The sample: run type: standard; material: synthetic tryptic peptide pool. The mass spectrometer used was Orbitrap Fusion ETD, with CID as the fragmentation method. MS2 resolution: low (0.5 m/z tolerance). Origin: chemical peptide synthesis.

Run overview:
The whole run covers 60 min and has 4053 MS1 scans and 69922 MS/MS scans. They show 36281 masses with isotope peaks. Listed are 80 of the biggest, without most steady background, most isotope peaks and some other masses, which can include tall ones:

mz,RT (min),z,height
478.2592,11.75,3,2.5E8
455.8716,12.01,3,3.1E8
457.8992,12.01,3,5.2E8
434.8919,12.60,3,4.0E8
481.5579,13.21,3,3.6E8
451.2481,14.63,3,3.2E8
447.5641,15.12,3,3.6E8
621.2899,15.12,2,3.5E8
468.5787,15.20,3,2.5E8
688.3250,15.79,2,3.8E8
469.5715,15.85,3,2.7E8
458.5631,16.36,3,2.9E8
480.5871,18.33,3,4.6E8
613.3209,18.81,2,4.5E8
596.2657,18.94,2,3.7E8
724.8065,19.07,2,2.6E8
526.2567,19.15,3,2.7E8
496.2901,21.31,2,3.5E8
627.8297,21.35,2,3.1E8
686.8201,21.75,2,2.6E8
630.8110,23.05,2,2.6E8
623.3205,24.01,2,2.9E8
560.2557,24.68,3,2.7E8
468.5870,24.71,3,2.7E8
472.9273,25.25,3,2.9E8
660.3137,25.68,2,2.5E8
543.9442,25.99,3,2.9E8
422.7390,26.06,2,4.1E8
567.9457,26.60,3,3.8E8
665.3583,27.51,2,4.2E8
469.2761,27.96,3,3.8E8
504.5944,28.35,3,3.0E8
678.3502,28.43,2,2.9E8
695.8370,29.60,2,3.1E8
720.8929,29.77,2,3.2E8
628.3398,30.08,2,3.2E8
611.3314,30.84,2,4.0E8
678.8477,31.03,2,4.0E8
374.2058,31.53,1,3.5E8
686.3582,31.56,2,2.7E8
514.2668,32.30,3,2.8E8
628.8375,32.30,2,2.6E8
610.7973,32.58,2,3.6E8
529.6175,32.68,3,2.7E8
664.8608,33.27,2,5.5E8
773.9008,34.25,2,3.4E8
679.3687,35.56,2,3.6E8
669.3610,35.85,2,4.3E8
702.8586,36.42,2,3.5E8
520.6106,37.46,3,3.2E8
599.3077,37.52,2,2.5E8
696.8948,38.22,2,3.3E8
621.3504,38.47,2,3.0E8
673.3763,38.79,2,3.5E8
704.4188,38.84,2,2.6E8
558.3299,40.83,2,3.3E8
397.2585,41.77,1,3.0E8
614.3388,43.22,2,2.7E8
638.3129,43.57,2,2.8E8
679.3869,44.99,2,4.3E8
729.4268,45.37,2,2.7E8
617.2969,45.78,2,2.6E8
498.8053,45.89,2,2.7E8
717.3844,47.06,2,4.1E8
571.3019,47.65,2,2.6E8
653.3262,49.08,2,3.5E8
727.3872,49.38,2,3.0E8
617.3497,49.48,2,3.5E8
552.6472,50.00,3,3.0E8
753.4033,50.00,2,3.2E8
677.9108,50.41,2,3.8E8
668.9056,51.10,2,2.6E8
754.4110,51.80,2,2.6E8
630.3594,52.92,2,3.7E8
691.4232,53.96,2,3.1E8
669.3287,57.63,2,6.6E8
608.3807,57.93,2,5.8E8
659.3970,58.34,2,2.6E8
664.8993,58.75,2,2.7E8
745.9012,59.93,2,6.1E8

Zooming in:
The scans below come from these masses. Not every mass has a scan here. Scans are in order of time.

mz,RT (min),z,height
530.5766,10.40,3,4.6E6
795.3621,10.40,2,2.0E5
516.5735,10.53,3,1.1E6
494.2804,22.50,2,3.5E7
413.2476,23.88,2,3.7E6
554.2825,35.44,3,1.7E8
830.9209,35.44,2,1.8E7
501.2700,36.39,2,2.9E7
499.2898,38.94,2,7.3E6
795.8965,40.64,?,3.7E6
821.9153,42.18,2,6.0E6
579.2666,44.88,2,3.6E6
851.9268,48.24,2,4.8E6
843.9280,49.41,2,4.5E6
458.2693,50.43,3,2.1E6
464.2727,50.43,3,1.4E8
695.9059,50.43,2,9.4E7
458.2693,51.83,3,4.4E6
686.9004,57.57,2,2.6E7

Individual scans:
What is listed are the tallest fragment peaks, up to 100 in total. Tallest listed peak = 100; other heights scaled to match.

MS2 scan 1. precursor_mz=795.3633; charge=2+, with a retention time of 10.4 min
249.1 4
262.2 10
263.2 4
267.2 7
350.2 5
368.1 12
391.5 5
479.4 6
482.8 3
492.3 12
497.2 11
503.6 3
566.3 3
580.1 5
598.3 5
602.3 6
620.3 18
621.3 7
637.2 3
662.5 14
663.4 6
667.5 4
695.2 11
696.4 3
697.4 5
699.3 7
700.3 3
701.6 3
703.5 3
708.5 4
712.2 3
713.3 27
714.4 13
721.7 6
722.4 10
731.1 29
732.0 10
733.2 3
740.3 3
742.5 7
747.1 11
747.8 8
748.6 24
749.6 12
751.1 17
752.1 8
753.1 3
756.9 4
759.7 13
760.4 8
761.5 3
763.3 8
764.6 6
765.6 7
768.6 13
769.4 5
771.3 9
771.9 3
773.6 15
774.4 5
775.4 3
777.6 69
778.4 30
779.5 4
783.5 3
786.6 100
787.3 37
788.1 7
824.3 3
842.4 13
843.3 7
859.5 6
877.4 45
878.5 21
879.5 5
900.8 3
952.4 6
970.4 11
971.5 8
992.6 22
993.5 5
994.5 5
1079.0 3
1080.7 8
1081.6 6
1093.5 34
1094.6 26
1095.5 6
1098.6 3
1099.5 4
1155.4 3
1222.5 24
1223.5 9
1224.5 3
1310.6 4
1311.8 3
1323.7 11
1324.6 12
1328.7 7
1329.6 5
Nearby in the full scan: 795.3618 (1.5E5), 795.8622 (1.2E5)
Explained peaks: 262.2 [y2 +SR] | 492.3 [y4 +TE] | 620.3 [y5 +Q] | 877.4 [y7 +EK] | 992.6 [y8 +D] | 1093.5 [y9 +T] | 1222.5 [y10 +E] | 1323.7 [y11 +T] | 662.5 [y11++] | 731.1 [y12++ +H] | 267.2 [b2 +[Acetyl]-SH] | 368.1 [b3 +T] | 497.2 [b4 +E] | 598.3 [b5 +T] | 713.3 [b6 +D] | 842.4 [b7 +E] | 970.4 [b8 +K] | 1098.6 [b9 +Q] | 1328.7 [b11 +TE] | 602.3 [y5-H2O] | 859.5 [y7-H2O] | 249.1 [b2-H2O] | 350.2 [b3-H2O] | 695.2 [b6-H2O] | 824.3 [b7-H2O] | 952.4 [b8-H2O] | 1310.6 [b11-H2O] | 786.6 [p-H2O++] | 621.3 [y5 isotope] | 696.4 [b6-H2O isotope] | 714.4 [b6 isotope] | 843.3 [b7 isotope] | 878.5 [y7 isotope] | 971.5 [b8 isotope] | 993.5 [y8 isotope] | 1094.6 [y9 isotope] | 1223.5 [y10 isotope] | 1311.8 [b11-H2O isotope] | 1329.6 [b11 isotope]
What it could be:
* [Acetyl]-SHTETDEKQTESR (strong)

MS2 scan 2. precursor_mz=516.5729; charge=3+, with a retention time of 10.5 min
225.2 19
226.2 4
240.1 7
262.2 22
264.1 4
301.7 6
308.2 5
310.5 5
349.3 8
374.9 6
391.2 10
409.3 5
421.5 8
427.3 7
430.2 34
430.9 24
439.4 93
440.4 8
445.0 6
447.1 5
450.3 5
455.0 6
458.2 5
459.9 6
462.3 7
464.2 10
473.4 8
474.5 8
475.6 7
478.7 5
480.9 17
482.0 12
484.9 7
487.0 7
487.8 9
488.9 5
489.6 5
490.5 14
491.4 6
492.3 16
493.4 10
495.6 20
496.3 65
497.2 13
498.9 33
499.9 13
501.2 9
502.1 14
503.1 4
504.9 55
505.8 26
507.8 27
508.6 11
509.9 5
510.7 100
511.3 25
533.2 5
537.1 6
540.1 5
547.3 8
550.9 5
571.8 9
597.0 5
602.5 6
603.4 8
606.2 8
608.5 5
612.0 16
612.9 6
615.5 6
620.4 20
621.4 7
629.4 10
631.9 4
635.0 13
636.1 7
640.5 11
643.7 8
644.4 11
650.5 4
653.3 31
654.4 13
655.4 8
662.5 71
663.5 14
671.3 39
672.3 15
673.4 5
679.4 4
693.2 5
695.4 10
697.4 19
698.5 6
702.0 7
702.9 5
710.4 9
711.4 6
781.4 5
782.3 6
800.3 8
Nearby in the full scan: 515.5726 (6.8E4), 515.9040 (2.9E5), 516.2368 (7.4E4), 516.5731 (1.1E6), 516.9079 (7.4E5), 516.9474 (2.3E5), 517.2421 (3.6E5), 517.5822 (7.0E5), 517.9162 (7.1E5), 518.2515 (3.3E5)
Relative to scan 1, the neutral mass is about 42.02 Da lighter. Shared peaks include scan 1's y2, y4, y5 and y11++. Shifted by that mass: scan 1's b2 to 225.2, b6 to 671.3, b7 to 800.3.
Explained peaks: 262.2 [y2 +SR] | 391.2 [y3 +E] | 492.3 [y4 +T] | 620.4 [y5 +Q] | 439.4 [y7++ +EK] | 547.3 [y9++ +TD] | 612.0 [y10++ +E] | 662.5 [y11++ +T] | 225.2 [b2 +SH] | 671.3 [b6] | 800.3 [b7 +E] | 308.2 [b3-H2O] | 635.0 [b11-H2O++] | 653.3 [b6-H2O or y11-H2O++] | 510.7 [p-H2O+++] | 621.4 [y5 isotope] | 672.3 [b6 isotope]
What it could be:
* SHTETDEKQTESR (very strong)

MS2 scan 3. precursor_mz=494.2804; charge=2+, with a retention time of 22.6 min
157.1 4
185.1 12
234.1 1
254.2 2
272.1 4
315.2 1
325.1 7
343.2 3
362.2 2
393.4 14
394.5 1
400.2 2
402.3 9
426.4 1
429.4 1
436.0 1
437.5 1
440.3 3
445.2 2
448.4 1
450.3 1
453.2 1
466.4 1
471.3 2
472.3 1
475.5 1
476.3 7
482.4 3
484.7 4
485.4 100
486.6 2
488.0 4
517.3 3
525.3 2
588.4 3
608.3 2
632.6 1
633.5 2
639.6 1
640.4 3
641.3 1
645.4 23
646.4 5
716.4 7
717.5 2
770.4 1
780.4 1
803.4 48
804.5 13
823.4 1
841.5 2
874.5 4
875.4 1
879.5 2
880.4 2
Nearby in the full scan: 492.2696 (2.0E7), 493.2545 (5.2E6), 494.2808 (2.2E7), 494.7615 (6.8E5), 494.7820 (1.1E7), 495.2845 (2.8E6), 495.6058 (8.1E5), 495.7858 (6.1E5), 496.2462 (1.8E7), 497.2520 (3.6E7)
Explained peaks: 402.3 [y4] | 517.3 [y5 +D] | 588.4 [y6 +A] | 645.4 [y7 +G] | 716.4 [y8 +A] | 803.4 [y9 +S] | 874.5 [y10 +A] | 185.1 [b2 +IA] | 272.1 [b3 +S] | 343.2 [b4 +A] | 471.3 [b6 +GA] | 393.4 [y9-H2O++] | 325.1 [b4-H2O] | 157.1 [a2] | 485.4 [p-H2O++] | 646.4 [y7 isotope] | 717.5 [y8 isotope] | 804.5 [y9 isotope] | 875.4 [y10 isotope]
What it could be:
* IASAGADALAK (very strong)

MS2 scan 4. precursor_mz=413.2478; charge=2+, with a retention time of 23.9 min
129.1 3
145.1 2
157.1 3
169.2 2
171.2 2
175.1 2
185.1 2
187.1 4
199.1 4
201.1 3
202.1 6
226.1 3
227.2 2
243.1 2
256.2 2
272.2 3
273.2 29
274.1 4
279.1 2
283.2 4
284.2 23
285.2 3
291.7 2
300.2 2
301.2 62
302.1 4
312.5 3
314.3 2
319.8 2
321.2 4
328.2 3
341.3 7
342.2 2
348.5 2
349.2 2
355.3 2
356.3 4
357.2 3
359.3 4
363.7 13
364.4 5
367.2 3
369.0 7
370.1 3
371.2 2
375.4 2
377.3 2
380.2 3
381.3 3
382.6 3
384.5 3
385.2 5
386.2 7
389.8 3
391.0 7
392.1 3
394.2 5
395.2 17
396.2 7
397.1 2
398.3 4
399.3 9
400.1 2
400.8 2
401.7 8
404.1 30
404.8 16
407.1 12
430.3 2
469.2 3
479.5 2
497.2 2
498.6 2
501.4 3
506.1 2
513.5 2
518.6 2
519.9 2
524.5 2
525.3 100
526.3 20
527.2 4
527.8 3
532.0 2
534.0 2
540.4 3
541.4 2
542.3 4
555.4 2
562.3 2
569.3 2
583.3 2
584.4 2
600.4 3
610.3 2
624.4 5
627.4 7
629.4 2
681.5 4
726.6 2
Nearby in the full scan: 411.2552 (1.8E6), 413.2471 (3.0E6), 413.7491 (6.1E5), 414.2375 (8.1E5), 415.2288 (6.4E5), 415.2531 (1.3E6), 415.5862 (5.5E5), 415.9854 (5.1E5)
Explained peaks: 187.1 [y2 +PA] | 284.2 [y3 +P] | 525.3 [y5 +IK] | 624.4 [y6 +V] | 681.5 [y7 +G] | 202.1 [b3 +SGG] | 301.2 [b4 +V] | 542.3 [b6 +IK] | 395.2 [y4-NH3] | 283.2 [b4-H2O] | 273.2 [a4] | 404.1 [p-H2O++] | 526.3 [y5 isotope]
What it could be:
* SGGVIKPPA (very strong)

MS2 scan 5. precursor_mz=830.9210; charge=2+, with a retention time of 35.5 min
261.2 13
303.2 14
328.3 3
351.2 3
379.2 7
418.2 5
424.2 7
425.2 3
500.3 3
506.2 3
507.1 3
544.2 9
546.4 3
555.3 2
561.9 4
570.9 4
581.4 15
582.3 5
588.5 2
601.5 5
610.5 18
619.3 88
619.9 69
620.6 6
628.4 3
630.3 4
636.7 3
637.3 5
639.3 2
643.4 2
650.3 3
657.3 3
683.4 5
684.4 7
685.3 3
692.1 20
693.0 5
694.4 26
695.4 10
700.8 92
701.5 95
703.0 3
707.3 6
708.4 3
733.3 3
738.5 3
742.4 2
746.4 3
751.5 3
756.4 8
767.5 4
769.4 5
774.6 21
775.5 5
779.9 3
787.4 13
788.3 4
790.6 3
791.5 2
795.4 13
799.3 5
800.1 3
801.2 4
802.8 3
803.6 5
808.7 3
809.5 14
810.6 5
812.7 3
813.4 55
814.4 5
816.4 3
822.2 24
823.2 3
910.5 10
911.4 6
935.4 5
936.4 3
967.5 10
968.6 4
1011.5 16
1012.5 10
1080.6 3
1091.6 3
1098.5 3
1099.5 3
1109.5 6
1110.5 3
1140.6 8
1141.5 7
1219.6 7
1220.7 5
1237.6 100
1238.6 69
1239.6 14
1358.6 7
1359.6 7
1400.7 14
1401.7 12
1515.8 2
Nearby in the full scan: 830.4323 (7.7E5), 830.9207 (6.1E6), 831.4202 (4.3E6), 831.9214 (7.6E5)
Explained peaks: 303.2 [y2 +RK] | 418.2 [y3 +D] | 581.4 [y4 +Y] | 694.4 [y5 +I] | 809.5 [y6 +D] | 910.5 [y7 +T] | 1011.5 [y8 +T] | 1140.6 [y9 +E] | 1237.6 [y10 +P] | 619.3 [y10++] | 1400.7 [y11 +Y] | 700.8 [y11++] | 774.6 [y12++ +F] | 261.2 [b2 +IF] | 424.2 [b3 +Y] | 650.3 [b5 +PE] | 751.5 [b6 +T] | 967.5 [b8 +TD] | 1080.6 [b9 +I] | 1358.6 [b11 +YD] | 1219.6 [y10-H2O] | 610.5 [y10-H2O++] | 692.1 [y11-H2O++] | 733.3 [b6-H2O] | 822.2 [p-H2O++] | 425.2 [b3 isotope] | 582.3 [y4 isotope] | 695.4 [y5 isotope] | 810.6 [y6 isotope] | 911.4 [y7 isotope] | 968.6 [b8 isotope] | 1012.5 [y8 isotope] | 1141.5 [y9 isotope] | 1238.6 [y10 isotope] | 1359.6 [b11 isotope] | 1401.7 [y11 isotope]
What it could be:
* IFYPETTDIYDRK (very strong)

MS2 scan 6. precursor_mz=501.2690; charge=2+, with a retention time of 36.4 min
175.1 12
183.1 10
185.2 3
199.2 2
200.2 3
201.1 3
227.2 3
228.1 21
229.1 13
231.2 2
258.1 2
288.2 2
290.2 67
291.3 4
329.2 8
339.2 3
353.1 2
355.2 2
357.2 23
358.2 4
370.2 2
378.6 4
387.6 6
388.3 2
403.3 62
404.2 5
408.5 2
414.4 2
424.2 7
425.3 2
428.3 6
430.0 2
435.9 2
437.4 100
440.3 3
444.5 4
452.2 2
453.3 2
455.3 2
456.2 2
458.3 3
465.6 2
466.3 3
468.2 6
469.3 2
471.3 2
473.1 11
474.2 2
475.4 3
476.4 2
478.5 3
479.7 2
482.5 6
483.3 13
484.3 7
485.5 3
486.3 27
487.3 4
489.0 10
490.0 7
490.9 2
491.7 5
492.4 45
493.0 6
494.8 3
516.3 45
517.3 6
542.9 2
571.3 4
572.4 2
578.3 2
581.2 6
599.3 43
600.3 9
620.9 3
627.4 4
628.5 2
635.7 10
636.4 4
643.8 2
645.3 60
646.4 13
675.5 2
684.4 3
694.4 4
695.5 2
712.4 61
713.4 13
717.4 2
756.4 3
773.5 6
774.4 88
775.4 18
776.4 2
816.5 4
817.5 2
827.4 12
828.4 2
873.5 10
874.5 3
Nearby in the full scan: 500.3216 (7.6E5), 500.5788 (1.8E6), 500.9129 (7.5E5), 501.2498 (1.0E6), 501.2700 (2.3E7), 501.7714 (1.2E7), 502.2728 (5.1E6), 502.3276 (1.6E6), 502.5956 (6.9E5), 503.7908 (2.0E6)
Explained peaks: 175.1 [y1 +R] | 290.2 [y2 +D] | 403.3 [y3 +L] | 516.3 [y4 +I] | 645.3 [y5 +E] | 774.4 [y6 +E] | 873.5 [y7 +V] | 437.4 [y7++] | 473.1 [y8++ +A] | 228.1 [b3 +GAV] | 357.2 [b4 +E] | 486.3 [b5 +E] | 599.3 [b6 +I] | 712.4 [b7 +L] | 827.4 [b8 +D] | 627.4 [y5-H2O] | 756.4 [y6-H2O] | 339.2 [b4-H2O] | 468.2 [b5-H2O] | 694.4 [b7-H2O] | 200.2 [a3] | 492.4 [p-H2O++] | 358.2 [b4 isotope] | 404.2 [y3 isotope] | 469.3 [b5-H2O isotope] | 487.3 [b5 isotope] | 517.3 [y4 isotope] | 600.3 [b6 isotope] | 628.5 [y5-H2O isotope] | 646.4 [y5 isotope] | 695.5 [b7-H2O isotope] | 713.4 [b7 isotope] | 775.4 [y6 isotope] | 828.4 [b8 isotope] | 874.5 [y7 isotope]
What it could be:
* GAVEEILDR (very strong)

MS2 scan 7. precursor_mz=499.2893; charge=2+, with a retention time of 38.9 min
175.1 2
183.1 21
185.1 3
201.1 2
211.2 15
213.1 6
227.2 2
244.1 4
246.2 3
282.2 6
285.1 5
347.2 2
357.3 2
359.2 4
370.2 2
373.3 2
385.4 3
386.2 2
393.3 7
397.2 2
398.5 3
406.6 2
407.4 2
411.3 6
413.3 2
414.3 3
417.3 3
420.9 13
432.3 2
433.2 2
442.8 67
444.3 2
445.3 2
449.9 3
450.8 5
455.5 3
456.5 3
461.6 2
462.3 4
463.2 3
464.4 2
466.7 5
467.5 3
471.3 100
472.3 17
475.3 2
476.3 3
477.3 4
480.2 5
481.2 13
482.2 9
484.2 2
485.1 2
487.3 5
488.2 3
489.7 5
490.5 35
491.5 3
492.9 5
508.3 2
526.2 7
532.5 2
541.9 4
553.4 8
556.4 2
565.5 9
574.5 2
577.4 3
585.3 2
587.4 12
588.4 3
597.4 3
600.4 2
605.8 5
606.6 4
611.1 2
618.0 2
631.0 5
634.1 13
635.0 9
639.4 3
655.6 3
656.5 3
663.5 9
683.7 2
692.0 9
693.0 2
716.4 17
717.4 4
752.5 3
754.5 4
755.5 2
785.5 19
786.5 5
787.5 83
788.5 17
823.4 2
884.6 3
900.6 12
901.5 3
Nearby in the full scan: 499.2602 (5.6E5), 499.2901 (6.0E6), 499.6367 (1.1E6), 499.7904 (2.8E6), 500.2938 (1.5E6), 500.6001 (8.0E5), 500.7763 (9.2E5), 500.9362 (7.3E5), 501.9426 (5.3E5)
Explained peaks: 175.1 [y1 +R] | 246.2 [y2 +A] | 359.2 [y3 +L] | 472.3 [y4 +L] | 587.4 [y5 +D] | 716.4 [y6 +E] | 787.5 [y7 +A] | 900.6 [y8 +L] | 211.2 [b2 +PL] | 282.2 [b3 +A] | 411.3 [b4 +E] | 526.2 [b5 +D] | 639.4 [b6 +L] | 752.5 [b7 +L] | 823.4 [b8 +A] | 183.1 [a2] | 490.5 [p-H2O++] | 588.4 [y5 isotope] | 717.4 [y6 isotope] | 788.5 [y7 isotope] | 901.5 [y8 isotope]
What it could be:
* PLAEDLLAR (very strong)

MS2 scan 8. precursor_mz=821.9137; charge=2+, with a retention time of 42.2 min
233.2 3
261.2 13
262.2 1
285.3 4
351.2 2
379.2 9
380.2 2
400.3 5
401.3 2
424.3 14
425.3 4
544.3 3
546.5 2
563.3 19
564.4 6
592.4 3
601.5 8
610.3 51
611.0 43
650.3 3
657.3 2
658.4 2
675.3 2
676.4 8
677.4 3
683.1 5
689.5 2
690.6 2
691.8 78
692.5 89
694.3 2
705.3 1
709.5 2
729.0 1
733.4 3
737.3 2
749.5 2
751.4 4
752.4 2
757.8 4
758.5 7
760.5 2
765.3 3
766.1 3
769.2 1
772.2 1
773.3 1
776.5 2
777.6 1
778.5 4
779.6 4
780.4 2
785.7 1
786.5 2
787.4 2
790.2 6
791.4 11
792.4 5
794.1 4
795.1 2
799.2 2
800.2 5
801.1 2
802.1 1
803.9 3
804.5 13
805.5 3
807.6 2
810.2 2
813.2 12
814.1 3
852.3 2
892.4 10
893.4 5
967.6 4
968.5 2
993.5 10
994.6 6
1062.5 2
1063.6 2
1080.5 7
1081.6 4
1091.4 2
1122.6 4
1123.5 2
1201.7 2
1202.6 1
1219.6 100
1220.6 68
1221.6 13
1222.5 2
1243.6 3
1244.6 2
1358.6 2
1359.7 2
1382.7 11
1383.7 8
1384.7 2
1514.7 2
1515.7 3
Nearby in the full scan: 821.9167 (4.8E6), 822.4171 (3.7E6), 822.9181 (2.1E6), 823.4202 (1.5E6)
Explained peaks: no ion series assigned
What it could be: no confident match

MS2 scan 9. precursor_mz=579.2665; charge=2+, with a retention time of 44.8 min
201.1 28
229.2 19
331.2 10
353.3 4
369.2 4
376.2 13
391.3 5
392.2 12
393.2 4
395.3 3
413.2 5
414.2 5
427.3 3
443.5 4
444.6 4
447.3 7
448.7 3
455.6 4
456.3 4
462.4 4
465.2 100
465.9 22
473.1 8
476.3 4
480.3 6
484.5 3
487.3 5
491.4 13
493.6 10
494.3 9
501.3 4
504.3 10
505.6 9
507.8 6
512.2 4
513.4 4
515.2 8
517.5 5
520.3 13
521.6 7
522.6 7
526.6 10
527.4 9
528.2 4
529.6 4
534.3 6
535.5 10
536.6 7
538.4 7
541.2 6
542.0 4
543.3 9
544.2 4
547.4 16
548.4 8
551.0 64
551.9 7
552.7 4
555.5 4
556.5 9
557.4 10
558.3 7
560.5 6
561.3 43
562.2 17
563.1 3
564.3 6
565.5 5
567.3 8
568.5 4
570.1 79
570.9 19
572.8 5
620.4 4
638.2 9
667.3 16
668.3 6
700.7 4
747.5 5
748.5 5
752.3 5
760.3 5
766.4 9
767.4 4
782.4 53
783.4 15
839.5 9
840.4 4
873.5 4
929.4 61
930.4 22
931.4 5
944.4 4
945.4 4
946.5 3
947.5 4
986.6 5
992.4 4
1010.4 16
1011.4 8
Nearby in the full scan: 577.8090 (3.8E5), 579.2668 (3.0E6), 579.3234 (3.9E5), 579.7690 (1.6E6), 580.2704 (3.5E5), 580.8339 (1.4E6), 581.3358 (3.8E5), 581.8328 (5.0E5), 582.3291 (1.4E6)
Explained peaks: 392.2 [y3 +PFE] | 520.3 [y4 +K] | 667.3 [y5 +M[Oxidation]] | 782.4 [y6 +D] | 929.4 [y7 +F] | 465.2 [y7++] | 229.2 [b2 +DL] | 376.2 [b3 +F] | 491.4 [b4 +D] | 638.2 [b5 +M[Oxidation]] | 766.4 [b6 +K] | 1010.4 [b8 +PF] | 473.1 [b4-H2O] | 992.4 [b8-H2O] | 201.1 [a2] | 570.1 [p-H2O++] | 393.2 [y3 isotope] | 668.3 [y5 isotope] | 767.4 [b6 isotope] | 783.4 [y6 isotope] | 930.4 [y7 isotope] | 1011.4 [b8 isotope]
What it could be:
* DLFDM[Oxidation]KPFE (very strong)

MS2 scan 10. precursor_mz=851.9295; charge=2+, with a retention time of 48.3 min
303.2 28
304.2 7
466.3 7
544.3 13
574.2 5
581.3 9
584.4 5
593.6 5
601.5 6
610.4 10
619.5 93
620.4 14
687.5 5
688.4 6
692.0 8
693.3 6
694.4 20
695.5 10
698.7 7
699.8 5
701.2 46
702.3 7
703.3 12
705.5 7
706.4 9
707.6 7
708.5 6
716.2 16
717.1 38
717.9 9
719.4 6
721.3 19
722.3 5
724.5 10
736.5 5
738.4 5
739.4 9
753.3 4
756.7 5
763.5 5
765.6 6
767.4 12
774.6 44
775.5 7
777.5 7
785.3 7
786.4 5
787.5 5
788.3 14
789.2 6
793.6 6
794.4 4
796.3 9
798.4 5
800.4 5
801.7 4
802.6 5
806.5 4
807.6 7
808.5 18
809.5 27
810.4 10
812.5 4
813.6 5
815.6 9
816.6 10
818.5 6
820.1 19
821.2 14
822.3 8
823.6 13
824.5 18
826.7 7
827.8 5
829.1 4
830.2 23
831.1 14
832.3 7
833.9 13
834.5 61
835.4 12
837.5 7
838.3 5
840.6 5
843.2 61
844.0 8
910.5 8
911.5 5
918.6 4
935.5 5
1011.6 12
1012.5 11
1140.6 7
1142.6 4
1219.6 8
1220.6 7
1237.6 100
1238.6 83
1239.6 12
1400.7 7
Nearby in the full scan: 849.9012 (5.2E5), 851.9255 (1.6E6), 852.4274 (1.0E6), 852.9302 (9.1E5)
Compared with scan 5, the neutral mass is about 42.02 Da heavier. Shared peaks include that scan's y6, y7, y8, y9, y10, y10++, y11++ and y12++. Shifted by that mass: scan 5's b3 to 466.3.
Explained peaks: 581.3 [y4] | 694.4 [y5 +I] | 809.5 [y6 +D] | 910.5 [y7 +T] | 1011.6 [y8 +T] | 1140.6 [y9 +E] | 1237.6 [y10 +P] | 619.5 [y10++] | 701.2 [y11++ +Y] | 774.6 [y12++ +F] | 466.3 [b3 +[Acetyl]-IFY] | 1219.6 [y10-H2O] | 610.4 [y10-H2O++] | 303.2 [b2 or y2] | 843.2 [p-H2O++] | 695.5 [y5 isotope] | 810.4 [y6 isotope] | 911.5 [y7 isotope] | 1238.6 [y10 isotope]
What it could be:
* [Acetyl]-IFYPETTDIYDRK (strong)

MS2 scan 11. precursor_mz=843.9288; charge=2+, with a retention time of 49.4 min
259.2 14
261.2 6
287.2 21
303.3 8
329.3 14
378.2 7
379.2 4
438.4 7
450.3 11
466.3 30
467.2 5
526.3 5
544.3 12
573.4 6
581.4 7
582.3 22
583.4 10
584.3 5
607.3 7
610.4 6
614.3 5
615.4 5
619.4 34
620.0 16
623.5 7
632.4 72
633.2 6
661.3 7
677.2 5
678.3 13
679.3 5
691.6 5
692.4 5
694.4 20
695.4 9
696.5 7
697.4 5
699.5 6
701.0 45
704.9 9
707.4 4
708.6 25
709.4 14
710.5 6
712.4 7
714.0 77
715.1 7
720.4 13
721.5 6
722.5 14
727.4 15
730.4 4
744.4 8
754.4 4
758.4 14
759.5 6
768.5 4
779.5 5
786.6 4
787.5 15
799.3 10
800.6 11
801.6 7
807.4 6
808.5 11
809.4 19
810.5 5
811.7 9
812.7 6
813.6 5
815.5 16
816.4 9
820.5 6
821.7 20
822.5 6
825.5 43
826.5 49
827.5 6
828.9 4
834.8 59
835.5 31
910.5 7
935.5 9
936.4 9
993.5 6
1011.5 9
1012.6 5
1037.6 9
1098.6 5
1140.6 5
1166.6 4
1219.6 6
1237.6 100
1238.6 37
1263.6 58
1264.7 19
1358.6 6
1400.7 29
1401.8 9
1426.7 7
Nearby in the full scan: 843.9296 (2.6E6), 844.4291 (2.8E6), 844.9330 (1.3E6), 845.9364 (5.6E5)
Explained peaks: 303.3 [y2 +RK] | 581.4 [y4 +YD] | 694.4 [y5 +I] | 809.4 [y6 +D] | 910.5 [y7 +T] | 1011.5 [y8 +T] | 1140.6 [y9 +E] | 1237.6 [y10 +P] | 619.4 [y10++] | 1400.7 [y11 +Y] | 701.0 [y11++] | 287.2 [b2 +[Delta:H(2)C(2)]-IF] | 450.3 [b3 +Y] | 1219.6 [y10-H2O] | 259.2 [a2] | 834.8 [p-H2O++] | 695.4 [y5 isotope] | 810.5 [y6 isotope] | 1012.6 [y8 isotope] | 1238.6 [y10 isotope] | 1401.8 [y11 isotope]
What it could be:
* [Delta:H(2)C(2)]-IFYPETTDIYDRK (very weak)

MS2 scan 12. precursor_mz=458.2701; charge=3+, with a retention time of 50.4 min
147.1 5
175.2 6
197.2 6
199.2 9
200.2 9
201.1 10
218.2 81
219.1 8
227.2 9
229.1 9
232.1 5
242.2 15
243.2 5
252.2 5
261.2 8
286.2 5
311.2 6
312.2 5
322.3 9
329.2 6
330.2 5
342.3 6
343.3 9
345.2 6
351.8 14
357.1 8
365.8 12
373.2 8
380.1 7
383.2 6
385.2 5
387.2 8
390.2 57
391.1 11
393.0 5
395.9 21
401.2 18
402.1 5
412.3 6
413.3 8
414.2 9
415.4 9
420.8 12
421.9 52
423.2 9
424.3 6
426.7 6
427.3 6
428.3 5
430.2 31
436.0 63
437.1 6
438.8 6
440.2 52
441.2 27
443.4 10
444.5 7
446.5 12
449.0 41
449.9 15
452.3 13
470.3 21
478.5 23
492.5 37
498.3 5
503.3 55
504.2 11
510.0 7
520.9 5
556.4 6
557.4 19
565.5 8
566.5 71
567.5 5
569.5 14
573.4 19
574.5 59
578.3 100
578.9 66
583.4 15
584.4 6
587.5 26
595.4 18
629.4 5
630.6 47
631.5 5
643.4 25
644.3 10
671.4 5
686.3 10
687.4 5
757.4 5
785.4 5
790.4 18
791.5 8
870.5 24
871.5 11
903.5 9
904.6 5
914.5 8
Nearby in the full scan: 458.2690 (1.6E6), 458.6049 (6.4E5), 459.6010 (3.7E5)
Explained peaks: 147.1 [y1 +K] | 218.2 [y2 +A] | 390.2 [y4 +GD] | 503.3 [y5 +L] | 643.4 [y7 +S[Dehydrated]A] | 322.3 [y7++] | 790.4 [y8 +F] | 395.9 [y8++] | 903.5 [y9 +L] | 510.0 [y10++ +D] | 566.5 [y11++ +L] | 630.6 [y12++ +K] | 242.2 [b2 +IK] | 470.3 [b4 +LD] | 583.4 [b5 +L] | 365.8 [b6++ +F] | 870.5 [b8 +S[Dehydrated]A] | 436.0 [b8++] | 492.5 [b9++ +L] | 520.9 [b10++ +G] | 578.3 [b11++ +D] | 200.2 [y2-H2O] | 201.1 [y2-NH3] | 373.2 [y4-NH3] | 569.5 [b11-H2O++] | 391.1 [y4 isotope] | 504.2 [y5 isotope] | 584.4 [b5 isotope] | 644.3 [y7 isotope] | 791.5 [y8 isotope] | 871.5 [b8 isotope] | 904.6 [y9 isotope]
What it could be:
* IKLDLFS[Dehydrated]ALGDAK (strong)

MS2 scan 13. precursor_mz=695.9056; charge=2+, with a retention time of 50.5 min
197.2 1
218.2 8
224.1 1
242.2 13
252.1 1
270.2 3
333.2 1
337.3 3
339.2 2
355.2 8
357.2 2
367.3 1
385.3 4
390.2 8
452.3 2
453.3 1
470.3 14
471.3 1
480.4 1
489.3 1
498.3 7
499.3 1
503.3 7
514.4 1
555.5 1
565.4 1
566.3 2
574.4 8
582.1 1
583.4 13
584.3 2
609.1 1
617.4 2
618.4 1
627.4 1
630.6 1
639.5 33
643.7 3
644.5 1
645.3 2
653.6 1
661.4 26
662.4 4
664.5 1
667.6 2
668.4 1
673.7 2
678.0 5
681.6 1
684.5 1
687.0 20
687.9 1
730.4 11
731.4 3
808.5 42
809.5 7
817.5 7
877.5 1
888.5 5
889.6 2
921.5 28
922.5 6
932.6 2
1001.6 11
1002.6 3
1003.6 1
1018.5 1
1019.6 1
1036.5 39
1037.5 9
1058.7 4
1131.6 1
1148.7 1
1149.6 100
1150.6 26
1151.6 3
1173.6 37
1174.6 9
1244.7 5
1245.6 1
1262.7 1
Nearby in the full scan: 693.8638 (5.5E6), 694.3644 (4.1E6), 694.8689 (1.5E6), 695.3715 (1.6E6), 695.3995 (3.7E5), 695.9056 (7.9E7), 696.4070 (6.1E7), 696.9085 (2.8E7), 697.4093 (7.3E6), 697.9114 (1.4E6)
Compared with scan 12, this peptide measures about 18.01 Da heavier. Shared peaks include scan 12's b2, b4, b5, y2, y4 and y5. Moved by the same mass, divided by the ion's charge: that scan's b8 to 888.5, y7 to 661.4, y8 to 808.5, y9 to 921.5, y12++ to 639.5.
Explained peaks: 218.2 [y2 +AK] | 390.2 [y4 +GD] | 503.3 [y5 +L] | 574.4 [y6 +A] | 661.4 [y7 +S] | 808.5 [y8 +F] | 921.5 [y9 +L] | 1036.5 [y10 +D] | 1149.6 [y11 +L] | 639.5 [y12++ +K] | 242.2 [b2 +IK] | 355.2 [b3 +L] | 470.3 [b4 +D] | 583.4 [b5 +L] | 730.4 [b6 +F] | 817.5 [b7 +S] | 888.5 [b8 +A] | 1001.6 [b9 +L] | 1058.7 [b10 +G] | 1173.6 [b11 +D] | 1244.7 [b12 +A] | 337.3 [b3-H2O] | 687.0 [p-H2O++] | 471.3 [b4 isotope] | 584.3 [b5 isotope] | 662.4 [y7 isotope] | 731.4 [b6 isotope] | 809.5 [y8 isotope] | 889.6 [b8 isotope] | 922.5 [y9 isotope] | 1002.6 [b9 isotope] | 1037.5 [y10 isotope] | 1150.6 [y11 isotope] | 1174.6 [b11 isotope] | 1245.6 [b12 isotope]
What it could be:
* IKLDLFSALGDAK (very strong)

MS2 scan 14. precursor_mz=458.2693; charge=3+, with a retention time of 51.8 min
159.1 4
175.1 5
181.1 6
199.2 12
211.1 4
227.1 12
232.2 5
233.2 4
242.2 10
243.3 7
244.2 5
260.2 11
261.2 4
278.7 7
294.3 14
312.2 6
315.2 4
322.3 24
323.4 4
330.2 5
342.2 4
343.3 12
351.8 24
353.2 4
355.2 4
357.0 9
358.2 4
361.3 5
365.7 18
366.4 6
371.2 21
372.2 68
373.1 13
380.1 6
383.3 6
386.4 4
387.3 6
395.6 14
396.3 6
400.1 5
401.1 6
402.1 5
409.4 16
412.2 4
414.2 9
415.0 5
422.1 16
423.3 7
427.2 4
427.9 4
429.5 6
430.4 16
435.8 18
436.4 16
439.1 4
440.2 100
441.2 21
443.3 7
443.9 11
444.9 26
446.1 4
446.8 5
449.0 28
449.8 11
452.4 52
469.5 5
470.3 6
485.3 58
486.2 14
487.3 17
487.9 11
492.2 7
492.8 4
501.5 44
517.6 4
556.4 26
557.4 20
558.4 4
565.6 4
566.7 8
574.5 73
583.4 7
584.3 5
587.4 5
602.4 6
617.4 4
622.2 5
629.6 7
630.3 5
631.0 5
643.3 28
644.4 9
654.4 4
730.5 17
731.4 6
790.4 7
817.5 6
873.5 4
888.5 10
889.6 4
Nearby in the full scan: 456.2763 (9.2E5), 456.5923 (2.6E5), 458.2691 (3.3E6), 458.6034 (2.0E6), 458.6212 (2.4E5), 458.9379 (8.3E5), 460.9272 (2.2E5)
The same precursor as scan 12. A modification may sit on another residue here, which would move the fragments between the two sites. The peaks in common include scan 12's b4, b5, b6++, y7, y7++, y8, y8++ and y12++.
Explained peaks: 315.2 [y3 +D[Dehydrated]AK] | 372.2 [y4 +G] | 485.3 [y5 +L] | 556.4 [y6 +A] | 278.7 [y6++] | 643.3 [y7 +S] | 322.3 [y7++] | 790.4 [y8 +F] | 395.6 [y8++] | 630.3 [y12++] | 242.2 [b2 +IK] | 470.3 [b4 +LD] | 583.4 [b5 +L] | 730.5 [b6 +F] | 365.7 [b6++] | 817.5 [b7 +S] | 409.4 [b7++] | 888.5 [b8 +A] | 444.9 [b8++] | 501.5 [b9++ +L] | 435.8 [b8-H2O++] | 373.1 [y4 isotope] | 486.2 [y5 isotope] | 644.4 [y7 isotope] | 731.4 [b6 isotope] | 889.6 [b8 isotope]
What it could be:
* IKLDLFSALGD[Dehydrated]AK (moderate)

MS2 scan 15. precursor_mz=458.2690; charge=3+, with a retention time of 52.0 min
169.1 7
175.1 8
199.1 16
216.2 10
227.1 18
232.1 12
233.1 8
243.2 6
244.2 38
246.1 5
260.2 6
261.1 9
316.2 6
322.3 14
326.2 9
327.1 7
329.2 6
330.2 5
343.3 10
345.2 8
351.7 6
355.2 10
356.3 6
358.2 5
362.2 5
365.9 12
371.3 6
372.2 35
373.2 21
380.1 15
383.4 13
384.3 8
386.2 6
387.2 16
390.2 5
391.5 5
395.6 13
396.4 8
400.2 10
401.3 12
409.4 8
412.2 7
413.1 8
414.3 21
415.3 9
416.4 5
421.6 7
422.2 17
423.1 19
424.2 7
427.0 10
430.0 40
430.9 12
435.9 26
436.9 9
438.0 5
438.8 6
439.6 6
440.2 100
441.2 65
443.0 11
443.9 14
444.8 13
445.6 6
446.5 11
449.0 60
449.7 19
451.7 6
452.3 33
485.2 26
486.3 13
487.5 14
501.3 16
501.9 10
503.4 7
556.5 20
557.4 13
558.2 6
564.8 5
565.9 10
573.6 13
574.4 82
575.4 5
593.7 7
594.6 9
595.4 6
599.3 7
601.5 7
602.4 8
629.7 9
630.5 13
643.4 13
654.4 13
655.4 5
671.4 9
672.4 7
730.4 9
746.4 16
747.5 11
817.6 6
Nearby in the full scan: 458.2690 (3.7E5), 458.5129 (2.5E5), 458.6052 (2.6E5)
Same precursor as scan 12, but 2 min later. A modification may sit on another residue here, which would move the fragments between the two sites. Shared peaks include that scan's b6++, y7, y7++ and y12++.
Explained peaks: 372.2 [y4] | 485.2 [y5 +L] | 643.4 [y7 +SA] | 322.3 [y7++] | 630.5 [y12++] | 730.4 [b6] | 365.9 [b6++] | 817.6 [b7 +S] | 409.4 [b7++] | 355.2 [b3 or y4-NH3]
What it could be:
* IKLDLFSALGD[Dehydrated]AK (weak)
* IKLDLFS[Dehydrated]ALGDAK (very weak)

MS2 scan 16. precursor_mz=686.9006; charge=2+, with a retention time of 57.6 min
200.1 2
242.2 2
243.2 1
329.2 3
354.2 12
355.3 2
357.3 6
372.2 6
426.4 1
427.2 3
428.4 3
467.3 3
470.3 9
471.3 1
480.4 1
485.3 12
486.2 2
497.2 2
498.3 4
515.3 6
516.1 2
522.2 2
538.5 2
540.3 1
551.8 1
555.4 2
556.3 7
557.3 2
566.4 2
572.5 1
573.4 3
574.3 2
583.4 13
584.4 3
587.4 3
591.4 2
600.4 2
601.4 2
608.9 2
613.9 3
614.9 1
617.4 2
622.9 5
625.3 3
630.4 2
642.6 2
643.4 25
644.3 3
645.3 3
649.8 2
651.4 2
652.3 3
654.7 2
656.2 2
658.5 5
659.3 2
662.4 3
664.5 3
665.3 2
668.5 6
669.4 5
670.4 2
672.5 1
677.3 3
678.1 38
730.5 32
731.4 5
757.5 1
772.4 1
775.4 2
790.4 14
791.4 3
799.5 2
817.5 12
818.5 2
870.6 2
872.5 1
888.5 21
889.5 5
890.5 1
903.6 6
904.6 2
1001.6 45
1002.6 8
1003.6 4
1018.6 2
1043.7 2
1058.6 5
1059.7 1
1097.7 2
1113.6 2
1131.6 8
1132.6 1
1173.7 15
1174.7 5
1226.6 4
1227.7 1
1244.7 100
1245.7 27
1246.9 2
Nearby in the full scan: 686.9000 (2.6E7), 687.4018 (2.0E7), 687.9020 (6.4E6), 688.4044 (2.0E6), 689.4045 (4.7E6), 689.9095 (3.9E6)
Explained peaks: no ion series assigned
What it could be: unassigned

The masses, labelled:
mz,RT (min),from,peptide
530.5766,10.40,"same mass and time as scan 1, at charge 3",[Acetyl]-SHTETDEKQTESR
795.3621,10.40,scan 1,[Acetyl]-SHTETDEKQTESR
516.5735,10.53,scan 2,SHTETDEKQTESR
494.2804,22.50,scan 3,IASAGADALAK
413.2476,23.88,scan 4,SGGVIKPPA
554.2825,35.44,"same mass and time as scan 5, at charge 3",IFYPETTDIYDRK
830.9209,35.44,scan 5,IFYPETTDIYDRK
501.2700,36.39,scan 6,GAVEEILDR
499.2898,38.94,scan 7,PLAEDLLAR
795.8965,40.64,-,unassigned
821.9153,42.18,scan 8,unassigned
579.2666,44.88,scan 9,DLFDM[Oxidation]KPFE
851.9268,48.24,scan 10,[Acetyl]-IFYPETTDIYDRK
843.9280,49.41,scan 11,[Delta:H(2)C(2)]-IFYPETTDIYDRK (only a guess)
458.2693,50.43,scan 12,IKLDLFS[Dehydrated]ALGDAK
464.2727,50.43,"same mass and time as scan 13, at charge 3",IKLDLFSALGDAK
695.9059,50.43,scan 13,IKLDLFSALGDAK
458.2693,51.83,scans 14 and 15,IKLDLFSALGD[Dehydrated]AK (uncertain)
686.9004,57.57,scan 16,unassigned